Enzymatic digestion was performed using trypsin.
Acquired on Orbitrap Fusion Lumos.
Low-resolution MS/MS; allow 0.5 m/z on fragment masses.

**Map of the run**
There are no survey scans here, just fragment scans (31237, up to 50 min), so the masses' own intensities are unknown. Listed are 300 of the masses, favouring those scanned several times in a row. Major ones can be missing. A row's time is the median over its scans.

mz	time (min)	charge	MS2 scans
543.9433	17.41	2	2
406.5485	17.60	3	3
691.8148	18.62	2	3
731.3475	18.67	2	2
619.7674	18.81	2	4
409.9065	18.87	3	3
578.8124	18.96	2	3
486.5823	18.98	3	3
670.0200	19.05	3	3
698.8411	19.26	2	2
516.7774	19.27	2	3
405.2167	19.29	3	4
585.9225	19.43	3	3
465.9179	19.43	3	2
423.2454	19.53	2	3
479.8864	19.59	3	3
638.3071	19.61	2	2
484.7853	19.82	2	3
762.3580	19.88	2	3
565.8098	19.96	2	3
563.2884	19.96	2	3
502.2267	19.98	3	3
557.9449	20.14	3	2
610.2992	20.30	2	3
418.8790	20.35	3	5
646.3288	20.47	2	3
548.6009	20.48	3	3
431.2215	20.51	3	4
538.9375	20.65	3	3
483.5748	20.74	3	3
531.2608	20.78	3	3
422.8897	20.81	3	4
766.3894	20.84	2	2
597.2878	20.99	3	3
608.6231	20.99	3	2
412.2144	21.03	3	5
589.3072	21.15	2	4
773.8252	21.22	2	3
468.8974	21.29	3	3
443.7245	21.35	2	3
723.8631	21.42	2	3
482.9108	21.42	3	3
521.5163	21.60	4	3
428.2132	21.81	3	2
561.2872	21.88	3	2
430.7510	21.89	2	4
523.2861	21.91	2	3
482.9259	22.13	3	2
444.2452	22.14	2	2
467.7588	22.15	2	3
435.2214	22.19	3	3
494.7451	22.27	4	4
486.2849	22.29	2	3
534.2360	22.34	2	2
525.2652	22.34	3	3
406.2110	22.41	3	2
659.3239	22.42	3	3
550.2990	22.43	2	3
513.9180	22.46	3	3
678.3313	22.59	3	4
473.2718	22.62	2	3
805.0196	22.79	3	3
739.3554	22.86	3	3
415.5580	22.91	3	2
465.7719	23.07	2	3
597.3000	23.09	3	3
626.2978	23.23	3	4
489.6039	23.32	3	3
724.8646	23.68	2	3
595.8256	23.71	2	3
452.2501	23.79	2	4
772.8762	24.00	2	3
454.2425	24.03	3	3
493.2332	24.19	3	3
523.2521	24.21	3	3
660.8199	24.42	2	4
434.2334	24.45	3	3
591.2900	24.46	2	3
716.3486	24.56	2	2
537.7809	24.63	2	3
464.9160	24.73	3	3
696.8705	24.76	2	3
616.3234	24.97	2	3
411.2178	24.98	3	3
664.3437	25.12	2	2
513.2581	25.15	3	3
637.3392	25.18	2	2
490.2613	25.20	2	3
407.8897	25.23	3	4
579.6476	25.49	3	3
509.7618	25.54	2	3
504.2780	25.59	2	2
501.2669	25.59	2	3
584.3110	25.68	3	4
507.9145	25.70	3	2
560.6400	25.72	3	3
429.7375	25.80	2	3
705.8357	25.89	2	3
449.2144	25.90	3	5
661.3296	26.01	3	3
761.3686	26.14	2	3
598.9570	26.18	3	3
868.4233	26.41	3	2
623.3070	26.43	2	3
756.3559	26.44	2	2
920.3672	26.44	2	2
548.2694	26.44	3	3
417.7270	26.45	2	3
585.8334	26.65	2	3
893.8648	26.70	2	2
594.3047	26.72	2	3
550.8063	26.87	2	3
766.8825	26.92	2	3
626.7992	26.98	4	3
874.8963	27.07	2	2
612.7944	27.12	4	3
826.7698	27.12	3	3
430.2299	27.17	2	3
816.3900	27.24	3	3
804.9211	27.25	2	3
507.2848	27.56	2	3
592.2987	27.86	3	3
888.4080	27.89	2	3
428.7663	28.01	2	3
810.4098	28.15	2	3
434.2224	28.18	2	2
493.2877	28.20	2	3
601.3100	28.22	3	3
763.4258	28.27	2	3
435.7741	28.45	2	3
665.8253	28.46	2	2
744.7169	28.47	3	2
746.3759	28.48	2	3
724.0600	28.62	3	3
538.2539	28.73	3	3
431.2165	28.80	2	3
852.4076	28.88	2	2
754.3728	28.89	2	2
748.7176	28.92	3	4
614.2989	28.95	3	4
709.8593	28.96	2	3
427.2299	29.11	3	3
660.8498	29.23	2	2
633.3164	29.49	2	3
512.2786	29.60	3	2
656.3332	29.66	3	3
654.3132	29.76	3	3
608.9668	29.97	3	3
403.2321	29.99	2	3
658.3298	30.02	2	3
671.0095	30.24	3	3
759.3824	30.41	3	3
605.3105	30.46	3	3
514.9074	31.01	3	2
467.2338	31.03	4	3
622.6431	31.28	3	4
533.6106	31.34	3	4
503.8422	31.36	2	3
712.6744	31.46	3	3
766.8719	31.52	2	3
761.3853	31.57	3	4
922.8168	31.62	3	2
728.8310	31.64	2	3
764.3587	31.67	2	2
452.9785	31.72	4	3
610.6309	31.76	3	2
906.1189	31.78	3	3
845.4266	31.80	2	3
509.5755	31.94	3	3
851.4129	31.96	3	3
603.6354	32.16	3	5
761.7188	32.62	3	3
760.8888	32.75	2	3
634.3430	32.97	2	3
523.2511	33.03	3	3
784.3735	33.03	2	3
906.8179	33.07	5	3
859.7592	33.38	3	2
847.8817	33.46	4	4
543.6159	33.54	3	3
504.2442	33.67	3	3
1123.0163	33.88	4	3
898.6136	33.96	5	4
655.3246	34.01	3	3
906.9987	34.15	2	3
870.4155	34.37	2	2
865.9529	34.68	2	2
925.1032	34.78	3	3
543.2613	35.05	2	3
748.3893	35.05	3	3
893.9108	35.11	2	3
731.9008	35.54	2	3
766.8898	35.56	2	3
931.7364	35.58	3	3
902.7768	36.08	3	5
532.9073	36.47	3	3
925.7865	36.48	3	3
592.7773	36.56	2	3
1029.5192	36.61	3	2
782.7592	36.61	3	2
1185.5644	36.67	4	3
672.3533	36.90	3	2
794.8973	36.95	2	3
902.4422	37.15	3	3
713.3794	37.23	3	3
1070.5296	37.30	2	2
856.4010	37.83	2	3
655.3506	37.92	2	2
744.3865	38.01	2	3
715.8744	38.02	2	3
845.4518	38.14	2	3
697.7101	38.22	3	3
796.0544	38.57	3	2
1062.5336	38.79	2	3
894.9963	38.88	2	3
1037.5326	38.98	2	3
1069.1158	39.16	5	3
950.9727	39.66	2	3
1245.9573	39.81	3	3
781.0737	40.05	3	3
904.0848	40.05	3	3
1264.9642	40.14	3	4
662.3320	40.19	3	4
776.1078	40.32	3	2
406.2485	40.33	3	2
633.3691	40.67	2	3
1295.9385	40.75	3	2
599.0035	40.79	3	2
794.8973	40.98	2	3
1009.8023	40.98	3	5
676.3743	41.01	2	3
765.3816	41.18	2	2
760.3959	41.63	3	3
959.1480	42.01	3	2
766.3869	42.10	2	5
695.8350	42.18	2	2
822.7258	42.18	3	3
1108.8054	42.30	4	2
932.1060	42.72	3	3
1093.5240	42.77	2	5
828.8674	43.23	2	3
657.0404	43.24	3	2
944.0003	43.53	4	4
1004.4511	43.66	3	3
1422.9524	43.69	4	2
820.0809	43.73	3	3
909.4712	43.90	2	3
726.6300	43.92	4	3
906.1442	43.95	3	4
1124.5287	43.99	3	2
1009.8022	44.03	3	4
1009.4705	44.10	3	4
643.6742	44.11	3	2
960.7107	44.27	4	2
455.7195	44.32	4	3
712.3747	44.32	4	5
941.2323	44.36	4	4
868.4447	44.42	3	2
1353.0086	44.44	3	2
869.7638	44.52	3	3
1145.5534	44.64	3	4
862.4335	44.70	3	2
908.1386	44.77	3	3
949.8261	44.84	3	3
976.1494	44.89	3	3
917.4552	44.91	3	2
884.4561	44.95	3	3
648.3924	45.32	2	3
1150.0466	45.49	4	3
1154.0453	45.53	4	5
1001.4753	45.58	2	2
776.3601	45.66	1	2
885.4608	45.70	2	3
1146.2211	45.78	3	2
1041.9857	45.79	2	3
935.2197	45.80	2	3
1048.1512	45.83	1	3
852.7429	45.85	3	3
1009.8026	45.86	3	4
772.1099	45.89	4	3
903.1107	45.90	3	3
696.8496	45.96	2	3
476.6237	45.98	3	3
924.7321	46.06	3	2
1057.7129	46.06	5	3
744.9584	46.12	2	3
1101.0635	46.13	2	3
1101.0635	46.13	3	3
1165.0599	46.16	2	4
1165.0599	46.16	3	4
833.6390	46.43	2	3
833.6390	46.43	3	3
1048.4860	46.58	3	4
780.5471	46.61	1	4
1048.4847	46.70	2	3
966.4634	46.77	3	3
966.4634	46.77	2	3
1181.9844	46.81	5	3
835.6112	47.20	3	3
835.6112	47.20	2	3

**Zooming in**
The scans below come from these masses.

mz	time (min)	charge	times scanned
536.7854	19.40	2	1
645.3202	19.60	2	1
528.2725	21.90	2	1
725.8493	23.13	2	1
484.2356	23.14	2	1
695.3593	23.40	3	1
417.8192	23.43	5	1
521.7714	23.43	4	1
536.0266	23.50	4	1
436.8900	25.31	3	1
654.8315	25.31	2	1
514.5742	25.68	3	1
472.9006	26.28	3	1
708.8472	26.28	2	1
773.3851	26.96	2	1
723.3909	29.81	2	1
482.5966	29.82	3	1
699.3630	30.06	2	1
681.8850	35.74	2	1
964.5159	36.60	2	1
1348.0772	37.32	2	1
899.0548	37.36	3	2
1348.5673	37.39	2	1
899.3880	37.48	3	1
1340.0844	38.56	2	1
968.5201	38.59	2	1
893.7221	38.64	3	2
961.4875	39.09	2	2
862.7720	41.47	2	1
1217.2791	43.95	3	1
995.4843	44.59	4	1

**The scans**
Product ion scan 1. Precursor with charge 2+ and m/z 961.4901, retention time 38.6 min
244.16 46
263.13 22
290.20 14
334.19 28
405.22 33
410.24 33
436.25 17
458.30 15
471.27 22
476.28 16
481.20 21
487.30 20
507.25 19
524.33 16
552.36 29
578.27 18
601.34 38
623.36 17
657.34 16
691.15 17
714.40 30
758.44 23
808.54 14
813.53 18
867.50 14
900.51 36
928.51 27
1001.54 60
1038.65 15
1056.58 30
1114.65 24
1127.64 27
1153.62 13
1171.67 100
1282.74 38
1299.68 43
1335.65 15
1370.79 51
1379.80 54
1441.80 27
Candidate: FDFAAAQGLTSVINAGDPK
Match confidence: 0.99
Peak assignments:
y2	244.16
y5	487.30
y6	601.34
y7	714.40
y8	813.53
y9	900.51
y10	1001.54
y11	1114.65
y12	1171.67
y13	1299.68
y14	1370.79
y15	1441.80
b2	263.13
b3	410.24
b4	481.20
b5	552.36
b6	623.36
b8	808.54
y12-H2O	1153.62
y13-NH3	1282.74
a5	524.33

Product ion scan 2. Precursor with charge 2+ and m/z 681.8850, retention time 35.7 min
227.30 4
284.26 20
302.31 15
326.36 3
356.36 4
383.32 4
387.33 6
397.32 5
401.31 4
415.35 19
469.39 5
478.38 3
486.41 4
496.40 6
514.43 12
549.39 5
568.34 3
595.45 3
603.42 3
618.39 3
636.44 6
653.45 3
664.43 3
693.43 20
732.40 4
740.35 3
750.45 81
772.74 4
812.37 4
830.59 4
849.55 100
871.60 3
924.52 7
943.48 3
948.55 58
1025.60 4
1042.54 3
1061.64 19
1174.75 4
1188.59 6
Candidate: STLLVVGGSGFIGR
Match confidence: 0.90
Peak assignments:
y5	549.39
y6	636.44
y7	693.43
y8	750.45
y9	849.55
y10	948.55
y11	1061.64
y12	1174.75
b3	302.31
b4	415.35
b5	514.43
b10	871.60
b13	1188.59
y6-H2O	618.39
y8-H2O	732.40
b3-H2O	284.26
b4-H2O	397.32
b5-H2O	496.40
b6-H2O	595.45
b7-NH3	653.45
a4	387.33
a5	486.41

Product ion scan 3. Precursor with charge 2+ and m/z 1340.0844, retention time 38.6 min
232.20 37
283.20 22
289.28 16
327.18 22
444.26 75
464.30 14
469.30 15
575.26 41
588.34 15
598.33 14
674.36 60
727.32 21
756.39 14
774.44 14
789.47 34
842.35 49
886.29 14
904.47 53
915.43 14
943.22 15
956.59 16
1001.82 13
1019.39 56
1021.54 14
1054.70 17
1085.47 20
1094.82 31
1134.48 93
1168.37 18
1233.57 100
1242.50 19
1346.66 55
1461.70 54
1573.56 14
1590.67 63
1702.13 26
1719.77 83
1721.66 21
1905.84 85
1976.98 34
Candidate: SVTGFPNAWEEDIVDDDDVMPDGR
Match confidence: 0.99
Peak assignments:
y2	232.20
y4	444.26
y5	575.26
y6	674.36
y7	789.47
y8	904.47
y9	1019.39
y10	1134.48
y11	1233.57
y12	1346.66
y13	1461.70
y14	1590.67
y15	1719.77
y16	1905.84
y17	1976.98
y19(2+)	1094.82
y20(2+)	1168.37
b8	774.44
y19-H2O(2+)	1085.47
b4-H2O	327.18
b8-H2O	756.39
a5	464.30

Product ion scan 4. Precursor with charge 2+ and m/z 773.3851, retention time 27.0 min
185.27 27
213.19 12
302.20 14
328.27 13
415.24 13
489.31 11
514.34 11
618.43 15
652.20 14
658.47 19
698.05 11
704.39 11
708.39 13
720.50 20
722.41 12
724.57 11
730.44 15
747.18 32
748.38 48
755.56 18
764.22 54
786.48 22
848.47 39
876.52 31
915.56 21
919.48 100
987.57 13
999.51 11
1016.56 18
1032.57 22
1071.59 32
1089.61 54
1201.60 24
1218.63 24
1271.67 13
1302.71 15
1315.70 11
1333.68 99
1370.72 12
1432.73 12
Candidate: IVDEGIATEEQVDK
Match confidence: 0.99
Peak assignments:
y4	489.31
y5	618.43
y7	848.47
y8	919.48
y9	1032.57
y10	1089.61
y11	1218.63
y12	1333.68
y13	1432.73
b2	213.19
b3	328.27
b5	514.34
y6-NH3	730.44
y10-H2O	1071.59
y11-NH3	1201.60
y12-H2O	1315.70
y12-H2O(2+)	658.47
a2	185.27
prec-H2O(2+)	764.22

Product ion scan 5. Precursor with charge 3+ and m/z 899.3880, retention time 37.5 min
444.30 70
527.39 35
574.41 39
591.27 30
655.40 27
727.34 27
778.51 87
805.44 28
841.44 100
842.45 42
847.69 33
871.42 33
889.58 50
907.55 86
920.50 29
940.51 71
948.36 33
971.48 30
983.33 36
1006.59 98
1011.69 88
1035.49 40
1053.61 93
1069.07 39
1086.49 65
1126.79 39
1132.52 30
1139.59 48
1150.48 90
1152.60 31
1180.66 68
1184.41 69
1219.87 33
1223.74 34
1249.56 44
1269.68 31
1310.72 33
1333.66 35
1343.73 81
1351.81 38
Candidate: SVTGFPNAWEEDIVDDDDVM[Oxidation]PDGR with an M+1 precursor
Match confidence: 0.90
Peak assignments:
y4	444.30
y5	591.27
y7	805.44
y8	920.50
y9	1035.49
y10	1150.48
y11	1249.56
b12	1333.66
b20(2+)	1126.79
y10-H2O	1132.52
b22-H2O(2+)	1223.74

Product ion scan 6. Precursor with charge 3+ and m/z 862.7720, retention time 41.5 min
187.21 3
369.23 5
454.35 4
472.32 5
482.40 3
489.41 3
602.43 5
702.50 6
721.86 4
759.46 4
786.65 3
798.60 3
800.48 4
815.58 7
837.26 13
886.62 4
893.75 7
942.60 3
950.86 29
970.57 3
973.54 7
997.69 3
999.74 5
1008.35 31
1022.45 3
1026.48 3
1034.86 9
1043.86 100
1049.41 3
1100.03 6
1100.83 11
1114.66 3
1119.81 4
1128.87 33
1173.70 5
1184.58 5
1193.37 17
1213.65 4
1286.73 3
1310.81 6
Candidate: no peptide assigned

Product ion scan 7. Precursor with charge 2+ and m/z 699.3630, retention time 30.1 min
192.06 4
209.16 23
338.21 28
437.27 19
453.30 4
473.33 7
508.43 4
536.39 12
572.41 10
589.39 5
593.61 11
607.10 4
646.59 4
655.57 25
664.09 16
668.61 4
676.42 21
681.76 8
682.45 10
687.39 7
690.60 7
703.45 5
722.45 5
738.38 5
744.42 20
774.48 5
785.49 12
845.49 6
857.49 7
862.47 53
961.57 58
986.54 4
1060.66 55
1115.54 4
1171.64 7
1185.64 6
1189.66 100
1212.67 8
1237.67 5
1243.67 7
Candidate: AHEVVWSIEATR
Match confidence: 0.99
Peak assignments:
y5	589.39
y6	676.42
y7	862.47
y8	961.57
y9	1060.66
y10	1189.66
y11(2+)	664.09
b2	209.16
b3	338.21
b4	437.27
b5	536.39
b6	722.45
y5-NH3	572.41
y7-NH3	845.49
y10-H2O	1171.64
a5	508.43
prec-H2O(2+)	690.60

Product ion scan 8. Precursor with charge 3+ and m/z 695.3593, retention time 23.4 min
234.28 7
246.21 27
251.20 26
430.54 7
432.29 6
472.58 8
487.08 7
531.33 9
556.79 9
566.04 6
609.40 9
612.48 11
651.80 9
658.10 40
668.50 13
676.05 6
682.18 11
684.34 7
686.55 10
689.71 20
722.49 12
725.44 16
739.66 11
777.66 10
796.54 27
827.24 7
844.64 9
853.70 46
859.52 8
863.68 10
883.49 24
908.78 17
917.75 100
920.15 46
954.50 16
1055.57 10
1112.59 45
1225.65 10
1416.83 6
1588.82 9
Candidate: LHKLDDHLGTASAGHVADAR
Match confidence: 0.99
Peak assignments:
y2	246.21
y4	432.29
y5	531.33
y6	668.50
y7	725.44
y8	796.54
y9	883.49
y10	954.50
y11	1055.57
y12	1112.59
y12(2+)	556.79
y13	1225.65
y14(2+)	682.18
y15(2+)	739.66
y17(2+)	853.70
y18(2+)	917.75
y19(3+)	658.10
b2	251.20
b6	722.49
b7	859.52
b8(2+)	487.08
b10(2+)	566.04
b14	1416.83
b15(2+)	777.66
b16(2+)	827.24
b18(2+)	920.15
y17-H2O(2+)	844.64
prec-H2O(3+)	689.71

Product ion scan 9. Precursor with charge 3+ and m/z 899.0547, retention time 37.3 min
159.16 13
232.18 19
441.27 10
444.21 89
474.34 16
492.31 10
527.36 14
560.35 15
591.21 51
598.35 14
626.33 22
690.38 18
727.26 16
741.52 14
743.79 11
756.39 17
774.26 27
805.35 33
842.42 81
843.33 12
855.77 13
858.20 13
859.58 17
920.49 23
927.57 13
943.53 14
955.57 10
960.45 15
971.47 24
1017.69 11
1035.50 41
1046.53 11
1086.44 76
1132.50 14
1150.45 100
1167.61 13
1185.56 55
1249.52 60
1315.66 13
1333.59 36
Against scan 3, this peptide measures about 15.99 Da heavier. Recurring here: scan 3's b8, y2 and y4. Moved by the same mass: that scan's y5 to 591.21, y6 to 690.38, y7 to 805.35, y8 to 920.49, y9 to 1035.50.
Candidate: SVTGFPNAWEEDIVDDDDVM[Oxidation]PDGR
Match confidence: 0.99
Peak assignments:
y2	232.18
y4	444.21
y5	591.21
y6	690.38
y7	805.35
y8	920.49
y9	1035.50
y10	1150.45
y11	1249.52
b5	492.31
b8	774.26
b9	960.45
b12	1333.59
y10-H2O	1132.50
y15-H2O(2+)	859.58
b5-H2O	474.34
b8-H2O	756.39
b9-NH3	943.53
b12-H2O	1315.66

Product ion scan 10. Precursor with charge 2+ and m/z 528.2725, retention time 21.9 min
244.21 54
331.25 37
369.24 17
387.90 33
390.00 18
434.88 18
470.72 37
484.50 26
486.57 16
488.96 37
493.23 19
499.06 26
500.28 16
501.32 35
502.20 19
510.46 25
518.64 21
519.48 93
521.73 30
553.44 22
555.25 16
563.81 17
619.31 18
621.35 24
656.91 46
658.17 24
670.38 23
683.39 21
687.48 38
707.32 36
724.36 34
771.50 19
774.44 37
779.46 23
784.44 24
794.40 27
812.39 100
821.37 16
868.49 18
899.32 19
Candidate: [Gln->pyro-Glu]-QGISGEKEPK
Match confidence: 0.99
Peak assignments:
y2	244.21
y4	501.32
y6	687.48
y7	774.44
y7(2+)	387.90
b4	369.24
b6	555.25
b7	683.39
b8	812.39
y6-NH3	670.38
b8-H2O	794.40
a8	784.44
prec-H2O(2+)	519.48

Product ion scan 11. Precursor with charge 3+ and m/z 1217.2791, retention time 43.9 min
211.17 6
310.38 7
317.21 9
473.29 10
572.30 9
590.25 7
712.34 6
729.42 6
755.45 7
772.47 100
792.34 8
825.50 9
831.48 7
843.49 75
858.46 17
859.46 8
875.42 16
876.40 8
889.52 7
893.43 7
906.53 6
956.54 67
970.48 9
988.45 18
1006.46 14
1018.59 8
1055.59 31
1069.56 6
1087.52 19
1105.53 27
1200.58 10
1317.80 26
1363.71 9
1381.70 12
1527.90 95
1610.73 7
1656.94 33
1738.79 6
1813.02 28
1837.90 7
Candidate: SGGDSADSDTLVLYQTGAVGVEPIVYVLAPTAADAAR
Match confidence: 0.90
Peak assignments:
y8	772.47
y9	843.49
y10	956.54
y11	1055.59
y13	1317.80
y15	1527.90
y16	1656.94
y18	1813.02
b7	590.25
b9	792.34
b10	893.43
b11	1006.46
b12	1105.53
b14	1381.70
b16	1610.73
b18	1738.79
b19	1837.90
y9-H2O	825.50
b7-H2O	572.30
b10-H2O	875.42
b11-H2O	988.45
b12-H2O	1087.52
b13-H2O	1200.58
b14-H2O	1363.71
y3 or b4	317.21
b10-H2O+i	876.40

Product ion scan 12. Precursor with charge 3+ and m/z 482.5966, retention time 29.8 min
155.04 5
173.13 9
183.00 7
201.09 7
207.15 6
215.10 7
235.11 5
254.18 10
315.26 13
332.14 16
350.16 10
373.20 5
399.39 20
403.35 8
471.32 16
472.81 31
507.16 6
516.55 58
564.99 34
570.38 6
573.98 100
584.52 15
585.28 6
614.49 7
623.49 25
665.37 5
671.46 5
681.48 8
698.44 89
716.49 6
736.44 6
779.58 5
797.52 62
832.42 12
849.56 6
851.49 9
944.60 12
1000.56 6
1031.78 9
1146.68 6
Candidate: EAVDSFVNIRPAK
Match confidence: 0.99
Peak assignments:
y3	315.26
y4	471.32
y5	584.52
y6	698.44
y6(2+)	350.16
y7	797.52
y7(2+)	399.39
y8	944.60
y8(2+)	472.81
y9	1031.78
y9(2+)	516.55
y10	1146.68
y10(2+)	573.98
y11(2+)	623.49
b2	201.09
y6-NH3	681.48
y10-H2O(2+)	564.99
y11-H2O(2+)	614.49
b2-H2O	183.00
a2	173.13

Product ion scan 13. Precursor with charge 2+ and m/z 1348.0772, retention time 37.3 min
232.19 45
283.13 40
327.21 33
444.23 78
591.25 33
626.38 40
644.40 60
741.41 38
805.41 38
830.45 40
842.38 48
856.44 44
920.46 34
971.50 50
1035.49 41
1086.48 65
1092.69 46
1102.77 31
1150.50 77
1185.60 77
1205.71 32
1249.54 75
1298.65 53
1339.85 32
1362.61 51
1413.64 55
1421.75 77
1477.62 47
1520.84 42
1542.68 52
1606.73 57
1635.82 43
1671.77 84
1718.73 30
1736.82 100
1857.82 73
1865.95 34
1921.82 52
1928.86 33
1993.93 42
Same neutral mass as scan 9, at another charge and at about the same time. Shared peaks include scan 9's y2, y4, y5, y7, y8, y9, y10 and y11.
Candidate: SVTGFPNAWEEDIVDDDDVM[Oxidation]PDGR
Match confidence: 0.99
Peak assignments:
y2	232.19
y4	444.23
y5	591.25
y7	805.41
y8	920.46
y9	1035.49
y10	1150.50
y11	1249.54
y12	1362.61
y13	1477.62
y14	1606.73
y16	1921.82
y19(2+)	1102.77
y15-NH3	1718.73
b4-H2O	327.21

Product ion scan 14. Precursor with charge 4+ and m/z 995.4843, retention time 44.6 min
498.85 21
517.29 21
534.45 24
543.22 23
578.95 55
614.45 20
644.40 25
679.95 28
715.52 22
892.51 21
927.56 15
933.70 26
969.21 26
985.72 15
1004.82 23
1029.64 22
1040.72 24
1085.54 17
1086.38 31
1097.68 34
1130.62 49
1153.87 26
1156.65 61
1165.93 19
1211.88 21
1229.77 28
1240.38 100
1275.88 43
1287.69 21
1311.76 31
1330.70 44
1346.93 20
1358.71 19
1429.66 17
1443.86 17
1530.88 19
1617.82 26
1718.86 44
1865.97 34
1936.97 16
Candidate: LTRPSDAGESAAMAAAGDLDAAAFTSSLTVTHFLDAAAER
Match confidence: 0.99
Peak assignments:
y5	517.29
y8	892.51
y9	1029.64
y10	1130.62
y11	1229.77
y12	1330.70
y13	1443.86
y14	1530.88
y16	1718.86
y17	1865.97
y17(2+)	933.70
y18	1936.97
y18(2+)	969.21
y19(2+)	1004.82
y21(2+)	1097.68
y23(2+)	1211.88
y24(2+)	1240.38
y25(2+)	1275.88
y27(2+)	1346.93
b9	927.56
b11	1085.54
b11(2+)	543.22
b12	1156.65
b12(2+)	578.95
b13	1287.69
b13(2+)	644.40
b14	1358.71
b14(2+)	679.95
b15	1429.66
b15(2+)	715.52
y15 or b33(2+)	1617.82

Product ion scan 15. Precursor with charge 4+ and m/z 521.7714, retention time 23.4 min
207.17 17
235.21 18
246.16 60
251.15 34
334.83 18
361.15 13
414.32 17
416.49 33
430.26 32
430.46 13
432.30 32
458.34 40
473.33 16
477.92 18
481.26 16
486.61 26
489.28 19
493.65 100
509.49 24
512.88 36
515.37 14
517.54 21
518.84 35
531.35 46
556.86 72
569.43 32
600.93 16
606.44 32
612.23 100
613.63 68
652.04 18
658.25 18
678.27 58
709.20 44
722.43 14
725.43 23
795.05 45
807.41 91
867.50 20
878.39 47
The same neutral mass as scan 8, in a different charge state and at about the same time. The peaks in common include that scan's b2, b6, y2, y4, y5, y7 and y12(2+).
Candidate: LHKLDDHLGTASAGHVADAR
Match confidence: 0.99
Peak assignments:
y2	246.16
y3	361.15
y4	432.30
y5	531.35
y6(2+)	334.83
y7	725.43
y10(2+)	477.92
y12(2+)	556.86
y13(2+)	613.63
y15(3+)	493.65
y18(3+)	612.23
b2	251.15
b6	722.43
b9(2+)	515.37
b14(2+)	709.20
b14(3+)	473.33
b15(3+)	518.84
y4-H2O	414.32
b7(2+) or b12(3+)	430.26
prec-H2O(4+)	517.54

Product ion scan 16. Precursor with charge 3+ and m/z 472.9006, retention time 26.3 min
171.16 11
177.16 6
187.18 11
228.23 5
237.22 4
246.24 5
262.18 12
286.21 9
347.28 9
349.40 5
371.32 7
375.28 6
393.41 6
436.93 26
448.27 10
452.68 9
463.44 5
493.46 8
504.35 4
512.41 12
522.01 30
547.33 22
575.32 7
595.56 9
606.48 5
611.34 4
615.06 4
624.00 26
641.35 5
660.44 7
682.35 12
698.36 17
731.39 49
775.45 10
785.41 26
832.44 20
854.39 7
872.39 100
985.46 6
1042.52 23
Candidate: AVGFGISSGEHAER
Match confidence: 0.99
Peak assignments:
y4	512.41
y5	641.35
y6	698.36
y7	785.41
y7(2+)	393.41
y8	872.39
y8(2+)	436.93
y9	985.46
y9(2+)	493.46
y11(2+)	595.56
y12(2+)	624.00
b2	171.16
b3	228.23
y2-H2O	286.21
y8-H2O	854.39
a4	347.28
y10(2+) or b11(2+)	522.01
y10 or b11	1042.52

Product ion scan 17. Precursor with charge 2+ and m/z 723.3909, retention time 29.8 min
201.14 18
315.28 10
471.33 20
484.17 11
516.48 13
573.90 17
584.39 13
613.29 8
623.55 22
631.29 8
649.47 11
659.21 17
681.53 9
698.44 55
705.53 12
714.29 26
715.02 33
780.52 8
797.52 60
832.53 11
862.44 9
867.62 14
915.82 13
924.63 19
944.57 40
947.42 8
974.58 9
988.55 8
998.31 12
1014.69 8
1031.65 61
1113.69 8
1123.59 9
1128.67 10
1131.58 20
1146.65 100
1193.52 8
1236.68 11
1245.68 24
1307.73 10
Same neutral mass as scan 12, in a different charge state and at about the same time. Shared peaks include that scan's y6, y7, y8, y9, y9(2+), y10, y10(2+) and y11(2+).
Candidate: EAVDSFVNIRPAK
Match confidence: 0.99
Peak assignments:
y3	315.28
y4	471.33
y5	584.39
y6	698.44
y7	797.52
y8	944.57
y9	1031.65
y9(2+)	516.48
y10	1146.65
y10(2+)	573.90
y11	1245.68
y11(2+)	623.55
y12(2+)	659.21
b2	201.14
b8	862.44
b10	1131.58
y7-NH3	780.52
y9-NH3	1014.69
y10-H2O	1128.67
b5-H2O	484.17
b6-H2O	631.29
b10-H2O	1113.69
a9	947.42
prec-H2O(2+)	714.29

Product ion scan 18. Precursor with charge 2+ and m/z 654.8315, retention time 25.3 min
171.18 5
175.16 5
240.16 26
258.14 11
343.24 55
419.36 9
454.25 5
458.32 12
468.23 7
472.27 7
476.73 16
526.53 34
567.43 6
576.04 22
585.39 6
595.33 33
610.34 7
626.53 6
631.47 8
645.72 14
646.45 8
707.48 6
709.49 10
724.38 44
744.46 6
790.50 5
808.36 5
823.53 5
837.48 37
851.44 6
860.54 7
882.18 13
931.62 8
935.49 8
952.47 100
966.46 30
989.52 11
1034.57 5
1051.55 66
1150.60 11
Candidate: GTVVDIEHDPAR
Match confidence: 0.99
Peak assignments:
y1	175.16
y3	343.24
y4	458.32
y5	595.33
y6	724.38
y7	837.48
y7(2+)	419.36
y8	952.47
y8(2+)	476.73
y9	1051.55
y9(2+)	526.53
y10	1150.60
y10(2+)	576.04
y11(2+)	626.53
b3	258.14
b5	472.27
b6	585.39
b8	851.44
b9	966.46
y6-NH3	707.48
y8-NH3	935.49
y9-NH3	1034.57
b3-H2O	240.16
b5-H2O	454.25
b6-H2O	567.43
a8	823.53
prec-H2O(2+)	645.72

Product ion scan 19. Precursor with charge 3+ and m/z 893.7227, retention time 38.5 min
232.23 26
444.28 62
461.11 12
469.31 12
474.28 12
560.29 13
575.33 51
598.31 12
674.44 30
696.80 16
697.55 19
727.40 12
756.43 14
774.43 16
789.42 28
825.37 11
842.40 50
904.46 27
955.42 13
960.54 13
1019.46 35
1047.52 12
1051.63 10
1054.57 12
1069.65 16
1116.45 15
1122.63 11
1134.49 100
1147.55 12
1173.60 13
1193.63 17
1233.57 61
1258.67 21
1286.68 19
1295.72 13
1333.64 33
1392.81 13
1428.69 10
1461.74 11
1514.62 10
Same neutral mass as scan 3, at another charge and at about the same time. Shared peaks include that scan's y5, y6, y7, y8, y9, y10, y11 and y13.
Candidate: SVTGFPNAWEEDIVDDDDVMPDGR
Match confidence: 0.99
Peak assignments:
y2	232.23
y4	444.28
y5	575.33
y6	674.44
y7	789.42
y8	904.46
y9	1019.46
y10	1134.49
y11	1233.57
y13	1461.74
b8	774.43
b9	960.54
b12	1333.64
y10-H2O	1116.45
b5-H2O	474.28
b8-H2O	756.43
b13-H2O	1428.69

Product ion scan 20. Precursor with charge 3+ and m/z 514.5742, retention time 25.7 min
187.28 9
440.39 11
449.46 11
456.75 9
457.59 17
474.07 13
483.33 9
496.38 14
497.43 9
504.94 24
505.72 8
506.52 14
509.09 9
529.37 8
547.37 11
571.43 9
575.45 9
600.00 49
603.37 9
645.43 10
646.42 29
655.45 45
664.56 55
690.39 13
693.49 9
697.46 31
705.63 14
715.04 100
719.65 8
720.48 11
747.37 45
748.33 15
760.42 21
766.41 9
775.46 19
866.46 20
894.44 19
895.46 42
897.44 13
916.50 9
Candidate: ITEGDEHDDEILR
Match confidence: 0.99
Peak assignments:
y5	645.43
y6	760.42
y10(2+)	600.00
y11(2+)	664.56
y12(2+)	715.04
y8-H2O(2+)	504.94
y11-H2O(2+)	655.45
a2	187.28
b8-H2O(2+) or y7-H2O(2+)	440.39
y7(2+) or b8(2+)	449.46
b10(2+) or y9(2+)	571.43
y7 or b8	897.44

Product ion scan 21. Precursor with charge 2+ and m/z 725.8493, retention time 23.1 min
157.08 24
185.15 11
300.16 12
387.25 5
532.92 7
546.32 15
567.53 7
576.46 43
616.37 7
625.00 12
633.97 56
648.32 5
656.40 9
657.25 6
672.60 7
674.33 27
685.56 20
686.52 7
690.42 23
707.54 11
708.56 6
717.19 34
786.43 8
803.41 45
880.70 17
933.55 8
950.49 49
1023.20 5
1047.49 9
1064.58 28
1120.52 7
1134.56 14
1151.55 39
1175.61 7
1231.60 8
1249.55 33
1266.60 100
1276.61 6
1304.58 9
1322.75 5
Candidate: AIDSNFEQNREK
Match confidence: 0.99
Peak assignments:
y4	546.32
y5	674.33
y6	803.41
y7	950.49
y8	1064.58
y8(2+)	532.92
y9	1151.55
y9(2+)	576.46
y10	1266.60
y10(2+)	633.97
y11(2+)	690.42
b2	185.15
b3	300.16
b4	387.25
b6	648.32
b10	1175.61
b11	1304.58
y5-H2O	656.40
y6-NH3	786.43
y7-NH3	933.55
y8-NH3	1047.49
y9-NH3	1134.56
y9-H2O(2+)	567.53
y10-NH3	1249.55
y10-H2O(2+)	625.00
a2	157.08
a11	1276.61
prec-H2O(2+)	717.19

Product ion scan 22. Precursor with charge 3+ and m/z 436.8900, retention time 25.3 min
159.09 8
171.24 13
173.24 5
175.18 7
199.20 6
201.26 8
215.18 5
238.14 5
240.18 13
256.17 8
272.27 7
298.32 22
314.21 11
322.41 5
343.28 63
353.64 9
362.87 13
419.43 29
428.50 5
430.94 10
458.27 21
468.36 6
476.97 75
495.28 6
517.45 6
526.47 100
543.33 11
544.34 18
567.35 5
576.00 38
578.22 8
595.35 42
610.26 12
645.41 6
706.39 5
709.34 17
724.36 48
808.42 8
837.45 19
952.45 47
Same neutral mass as scan 18, in a different charge state and at about the same time. Recurring here: scan 18's y5, y6, y7, y7(2+), y8, y8(2+), y9(2+) and y10(2+).
Candidate: GTVVDIEHDPAR
Match confidence: 0.99
Peak assignments:
y1	175.18
y3	343.28
y4	458.27
y5	595.35
y5(2+)	298.32
y6	724.36
y6(2+)	362.87
y7	837.45
y7(2+)	419.43
y8	952.45
y8(2+)	476.97
y9(2+)	526.47
y10(2+)	576.00
b2	159.09
y5-NH3	578.22
y6-H2O	706.39
y9-H2O(2+)	517.45
b3-H2O	240.18
prec-H2O(3+)	430.94

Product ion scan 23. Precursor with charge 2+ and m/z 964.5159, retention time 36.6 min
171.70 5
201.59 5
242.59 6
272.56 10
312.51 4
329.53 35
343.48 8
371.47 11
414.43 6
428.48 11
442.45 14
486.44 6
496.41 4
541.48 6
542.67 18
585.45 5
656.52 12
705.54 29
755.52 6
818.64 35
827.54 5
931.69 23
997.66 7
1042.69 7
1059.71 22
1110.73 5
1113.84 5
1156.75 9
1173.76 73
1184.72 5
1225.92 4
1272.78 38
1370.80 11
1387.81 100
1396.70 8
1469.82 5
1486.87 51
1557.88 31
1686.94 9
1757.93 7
Candidate: no peptide assigned

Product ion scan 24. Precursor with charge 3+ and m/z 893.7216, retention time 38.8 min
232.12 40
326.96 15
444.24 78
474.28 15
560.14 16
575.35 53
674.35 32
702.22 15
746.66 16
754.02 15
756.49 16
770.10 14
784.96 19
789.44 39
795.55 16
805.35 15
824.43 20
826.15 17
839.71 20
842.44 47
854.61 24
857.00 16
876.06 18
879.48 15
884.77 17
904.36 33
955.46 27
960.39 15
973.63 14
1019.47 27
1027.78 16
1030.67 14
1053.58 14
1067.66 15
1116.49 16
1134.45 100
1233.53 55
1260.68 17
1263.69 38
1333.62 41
Same precursor as scan 19 and at about the same time. The peaks in common include that scan's y4, y5, y6, y7, y8, y9, y10 and y11.
Candidate: SVTGFPNAWEEDIVDDDDVMPDGR
Match confidence: 0.99
Peak assignments:
y2	232.12
y4	444.24
y5	575.35
y6	674.35
y7	789.44
y8	904.36
y9	1019.47
y10	1134.45
y11	1233.53
b9	960.39
b12	1333.62
y10-H2O	1116.49
b5-H2O	474.28
b16-H2O(2+)	879.48

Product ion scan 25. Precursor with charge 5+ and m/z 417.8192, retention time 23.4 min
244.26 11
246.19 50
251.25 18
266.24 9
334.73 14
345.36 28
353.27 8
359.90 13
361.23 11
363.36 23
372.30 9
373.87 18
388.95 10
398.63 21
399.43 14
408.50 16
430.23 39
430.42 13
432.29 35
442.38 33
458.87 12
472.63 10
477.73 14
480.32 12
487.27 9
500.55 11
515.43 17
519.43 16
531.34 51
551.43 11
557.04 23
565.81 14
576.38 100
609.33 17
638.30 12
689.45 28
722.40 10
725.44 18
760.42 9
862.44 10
Candidate: LHKLDDHLGTASAGHVADAR with an M+1 precursor
Match confidence: 0.99
Peak assignments:
y2	246.19
y3	361.23
y4	432.29
y5	531.34
y5(2+)	266.24
y6(2+)	334.73
y7	725.44
y7(2+)	363.36
y9(2+)	442.38
y10(2+)	477.73
b2	251.25
b6	722.40
b9(2+)	515.43
b10(2+)	565.81
b17(2+)	862.44
b7(2+) or b12(3+)	430.23
y12(2+) or b10-H2O(2+)	557.04

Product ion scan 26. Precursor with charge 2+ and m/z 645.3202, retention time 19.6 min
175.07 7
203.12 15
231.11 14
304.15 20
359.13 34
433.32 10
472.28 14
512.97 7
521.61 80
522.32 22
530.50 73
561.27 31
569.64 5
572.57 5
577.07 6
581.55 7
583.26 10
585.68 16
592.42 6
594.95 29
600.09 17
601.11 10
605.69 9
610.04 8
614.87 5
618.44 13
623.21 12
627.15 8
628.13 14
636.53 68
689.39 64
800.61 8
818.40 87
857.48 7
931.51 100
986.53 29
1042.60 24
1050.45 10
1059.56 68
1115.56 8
Candidate: TEQLEKQEER
Match confidence: 0.99
Peak assignments:
y1	175.07
y2	304.15
y3	433.32
y4	561.27
y5	689.39
y6	818.40
y7	931.51
y8	1059.56
y8(2+)	530.50
y9(2+)	594.95
b2	231.11
b3	359.13
b4	472.28
b7	857.48
b8	986.53
b9	1115.56
y8-NH3	1042.60
b5-H2O	583.26
a2	203.12
prec-H2O(2+)	636.53

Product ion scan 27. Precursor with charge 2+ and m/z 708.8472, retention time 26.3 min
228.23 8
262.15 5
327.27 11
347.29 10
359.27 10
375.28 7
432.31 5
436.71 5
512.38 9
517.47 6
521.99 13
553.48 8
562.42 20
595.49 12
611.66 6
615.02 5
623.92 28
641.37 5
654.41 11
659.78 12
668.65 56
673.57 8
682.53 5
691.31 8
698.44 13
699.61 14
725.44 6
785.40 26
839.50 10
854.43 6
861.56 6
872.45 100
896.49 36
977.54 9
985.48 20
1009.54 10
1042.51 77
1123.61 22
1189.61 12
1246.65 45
Same neutral mass as scan 16, at another charge and at about the same time. The peaks in common include scan 16's y5, y6, y7, y8, y8(2+), y9, y11(2+) and y12(2+).
Candidate: AVGFGISSGEHAER
Match confidence: 0.99
Peak assignments:
y4	512.38
y5	641.37
y6	698.44
y7	785.40
y8	872.45
y8(2+)	436.71
y9	985.48
y10	1042.51
y11	1189.61
y11(2+)	595.49
y12	1246.65
y12(2+)	623.92
y13(2+)	673.57
b3	228.23
b5	432.31
y8-H2O	854.43
y12-H2O(2+)	615.02
a4	347.29
a6	517.47
y10(2+) or b11(2+)	521.99

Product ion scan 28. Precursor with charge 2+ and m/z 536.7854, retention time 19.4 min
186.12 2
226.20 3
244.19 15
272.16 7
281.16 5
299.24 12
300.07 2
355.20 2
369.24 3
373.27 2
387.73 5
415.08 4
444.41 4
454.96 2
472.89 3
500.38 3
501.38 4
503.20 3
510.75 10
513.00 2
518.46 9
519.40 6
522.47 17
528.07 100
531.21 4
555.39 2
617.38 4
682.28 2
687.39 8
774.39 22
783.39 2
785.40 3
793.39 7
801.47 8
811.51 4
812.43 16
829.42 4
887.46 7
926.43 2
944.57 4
Compared with scan 10, the neutral mass is about 17.03 Da heavier. Recurring here: that scan's y2, y4, y6, y7 and y7(2+). Shifted by that mass: scan 10's b8 to 829.42.
Candidate: QGISGEKEPK
Match confidence: 0.99
Peak assignments:
y2	244.19
y3	373.27
y4	501.38
y6	687.39
y7	774.39
y7(2+)	387.73
y8	887.46
y8(2+)	444.41
y9	944.57
y9(2+)	472.89
b2	186.12
b3	299.24
b8	829.42
y2-H2O	226.20
y3-H2O	355.20
b3-H2O	281.16
b4-NH3	369.24
b7-H2O	682.28
b8-H2O	811.51
b8-NH3	812.43
a8	801.47
prec-H2O(2+)	528.07

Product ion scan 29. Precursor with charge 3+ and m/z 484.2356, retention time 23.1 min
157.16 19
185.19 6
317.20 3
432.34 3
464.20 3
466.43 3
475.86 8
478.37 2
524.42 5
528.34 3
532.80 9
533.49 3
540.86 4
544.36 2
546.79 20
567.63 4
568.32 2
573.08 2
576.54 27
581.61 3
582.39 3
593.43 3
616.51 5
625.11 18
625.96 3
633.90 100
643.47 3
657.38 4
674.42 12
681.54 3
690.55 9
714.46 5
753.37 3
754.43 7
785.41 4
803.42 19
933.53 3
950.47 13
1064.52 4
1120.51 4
The same neutral mass as scan 21, in a different charge state and at about the same time. Recurring here: that scan's y5, y6, y7, y8, y8(2+), y9(2+), y10(2+) and y11(2+).
Candidate: AIDSNFEQNREK
Match confidence: 0.99
Peak assignments:
y3	432.34
y5	674.42
y6	803.42
y7	950.47
y7(2+)	475.86
y8	1064.52
y8(2+)	532.80
y9(2+)	576.54
y10(2+)	633.90
y11(2+)	690.55
b2	185.19
y4-H2O	528.34
y5-NH3	657.38
y6-H2O	785.41
y7-NH3	933.53
y10-H2O(2+)	625.11
y11-H2O(2+)	681.54
a2	157.16

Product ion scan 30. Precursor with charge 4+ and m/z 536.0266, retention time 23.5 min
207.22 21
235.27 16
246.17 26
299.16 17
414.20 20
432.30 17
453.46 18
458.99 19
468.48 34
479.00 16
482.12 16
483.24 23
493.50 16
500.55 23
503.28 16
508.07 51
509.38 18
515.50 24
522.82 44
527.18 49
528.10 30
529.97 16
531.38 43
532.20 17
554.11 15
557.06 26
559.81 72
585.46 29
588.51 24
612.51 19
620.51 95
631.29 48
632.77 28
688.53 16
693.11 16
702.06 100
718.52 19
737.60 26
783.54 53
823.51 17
Candidate: none found

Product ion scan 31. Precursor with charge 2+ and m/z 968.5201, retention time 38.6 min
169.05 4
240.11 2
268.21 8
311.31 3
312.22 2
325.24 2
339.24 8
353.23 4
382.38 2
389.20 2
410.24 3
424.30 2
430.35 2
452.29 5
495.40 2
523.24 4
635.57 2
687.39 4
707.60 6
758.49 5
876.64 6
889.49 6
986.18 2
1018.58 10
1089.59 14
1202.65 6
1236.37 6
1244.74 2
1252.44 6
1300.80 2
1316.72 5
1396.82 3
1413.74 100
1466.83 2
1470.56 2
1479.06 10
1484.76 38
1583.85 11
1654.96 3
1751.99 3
Candidate: IAPAVAPNLAEMAGAELAAR
Match confidence: 0.99
Peak assignments:
y4	430.35
y7	687.39
y8	758.49
y9	889.49
y10	1018.58
y11	1089.59
y12	1202.65
y13	1316.72
y14	1413.74
y14(2+)	707.60
y15	1484.76
y16	1583.85
y17	1654.96
y18	1751.99
y18(2+)	876.64
b4	353.23
b5	452.29
b6	523.24
y14-NH3	1396.82
y15-H2O	1466.83
a4	325.24
a5	424.30
a6	495.40

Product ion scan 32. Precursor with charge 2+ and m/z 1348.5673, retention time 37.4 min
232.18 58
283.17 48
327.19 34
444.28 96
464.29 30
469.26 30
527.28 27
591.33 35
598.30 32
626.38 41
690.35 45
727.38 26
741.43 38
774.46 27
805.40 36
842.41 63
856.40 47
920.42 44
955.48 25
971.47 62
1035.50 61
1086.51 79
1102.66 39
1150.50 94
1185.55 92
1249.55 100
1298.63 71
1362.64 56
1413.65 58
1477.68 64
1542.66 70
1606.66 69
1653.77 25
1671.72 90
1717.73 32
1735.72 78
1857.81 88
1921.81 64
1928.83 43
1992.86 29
Relative to scan 9, the neutral mass is about 0.98 Da heavier. Recurring here: that scan's y4, y5, y6, y7, y8, y9, y10 and y11.
Candidate: SVTGFPN[Deamidated]AWEEDIVDDDDVM[Oxidation]PDGR
Match confidence: 0.75
Also possible: SVTGFPNAWEEDIVDDDDVM[Oxidation]PDGR with an M+1 precursor, probability 0.10
The 1 Da shift has two readings: isotope or deamidation.
Peak assignments (best match):
y2	232.18
y4	444.28
y5	591.33
y6	690.35
y7	805.40
y8	920.42
y9	1035.50
y10	1150.50
y11	1249.55
y12	1362.64
y13	1477.68
y14	1606.66
y15	1735.72
y16	1921.81
y17	1992.86
b4-H2O	327.19
a5	464.29

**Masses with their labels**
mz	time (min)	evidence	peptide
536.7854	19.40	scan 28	QGISGEKEPK
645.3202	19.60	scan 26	TEQLEKQEER
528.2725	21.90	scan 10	[Gln->pyro-Glu]-QGISGEKEPK
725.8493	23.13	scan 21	AIDSNFEQNREK
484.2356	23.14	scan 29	AIDSNFEQNREK
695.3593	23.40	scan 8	LHKLDDHLGTASAGHVADAR
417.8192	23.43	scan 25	LHKLDDHLGTASAGHVADAR with an M+1 precursor
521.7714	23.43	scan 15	LHKLDDHLGTASAGHVADAR
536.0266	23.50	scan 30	not assigned
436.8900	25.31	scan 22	GTVVDIEHDPAR
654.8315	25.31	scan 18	GTVVDIEHDPAR
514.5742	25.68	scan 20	ITEGDEHDDEILR
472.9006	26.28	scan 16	AVGFGISSGEHAER
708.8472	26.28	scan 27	AVGFGISSGEHAER
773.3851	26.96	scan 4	IVDEGIATEEQVDK
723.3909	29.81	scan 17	EAVDSFVNIRPAK
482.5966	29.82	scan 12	EAVDSFVNIRPAK
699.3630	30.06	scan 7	AHEVVWSIEATR
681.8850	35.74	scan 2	STLLVVGGSGFIGR
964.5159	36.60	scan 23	not assigned
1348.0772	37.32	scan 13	SVTGFPNAWEEDIVDDDDVM[Oxidation]PDGR
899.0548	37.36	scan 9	SVTGFPNAWEEDIVDDDDVM[Oxidation]PDGR
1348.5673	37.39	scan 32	SVTGFPN[Deamidated]AWEEDIVDDDDVM[Oxidation]PDGR (uncertain)
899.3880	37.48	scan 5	SVTGFPNAWEEDIVDDDDVM[Oxidation]PDGR with an M+1 precursor
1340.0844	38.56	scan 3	SVTGFPNAWEEDIVDDDDVMPDGR
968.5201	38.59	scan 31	IAPAVAPNLAEMAGAELAAR
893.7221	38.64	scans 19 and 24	SVTGFPNAWEEDIVDDDDVMPDGR
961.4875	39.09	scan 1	FDFAAAQGLTSVINAGDPK
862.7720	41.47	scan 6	not assigned
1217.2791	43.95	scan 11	SGGDSADSDTLVLYQTGAVGVEPIVYVLAPTAADAAR
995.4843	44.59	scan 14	LTRPSDAGESAAMAAAGDLDAAAFTSSLTVTHFLDAAAER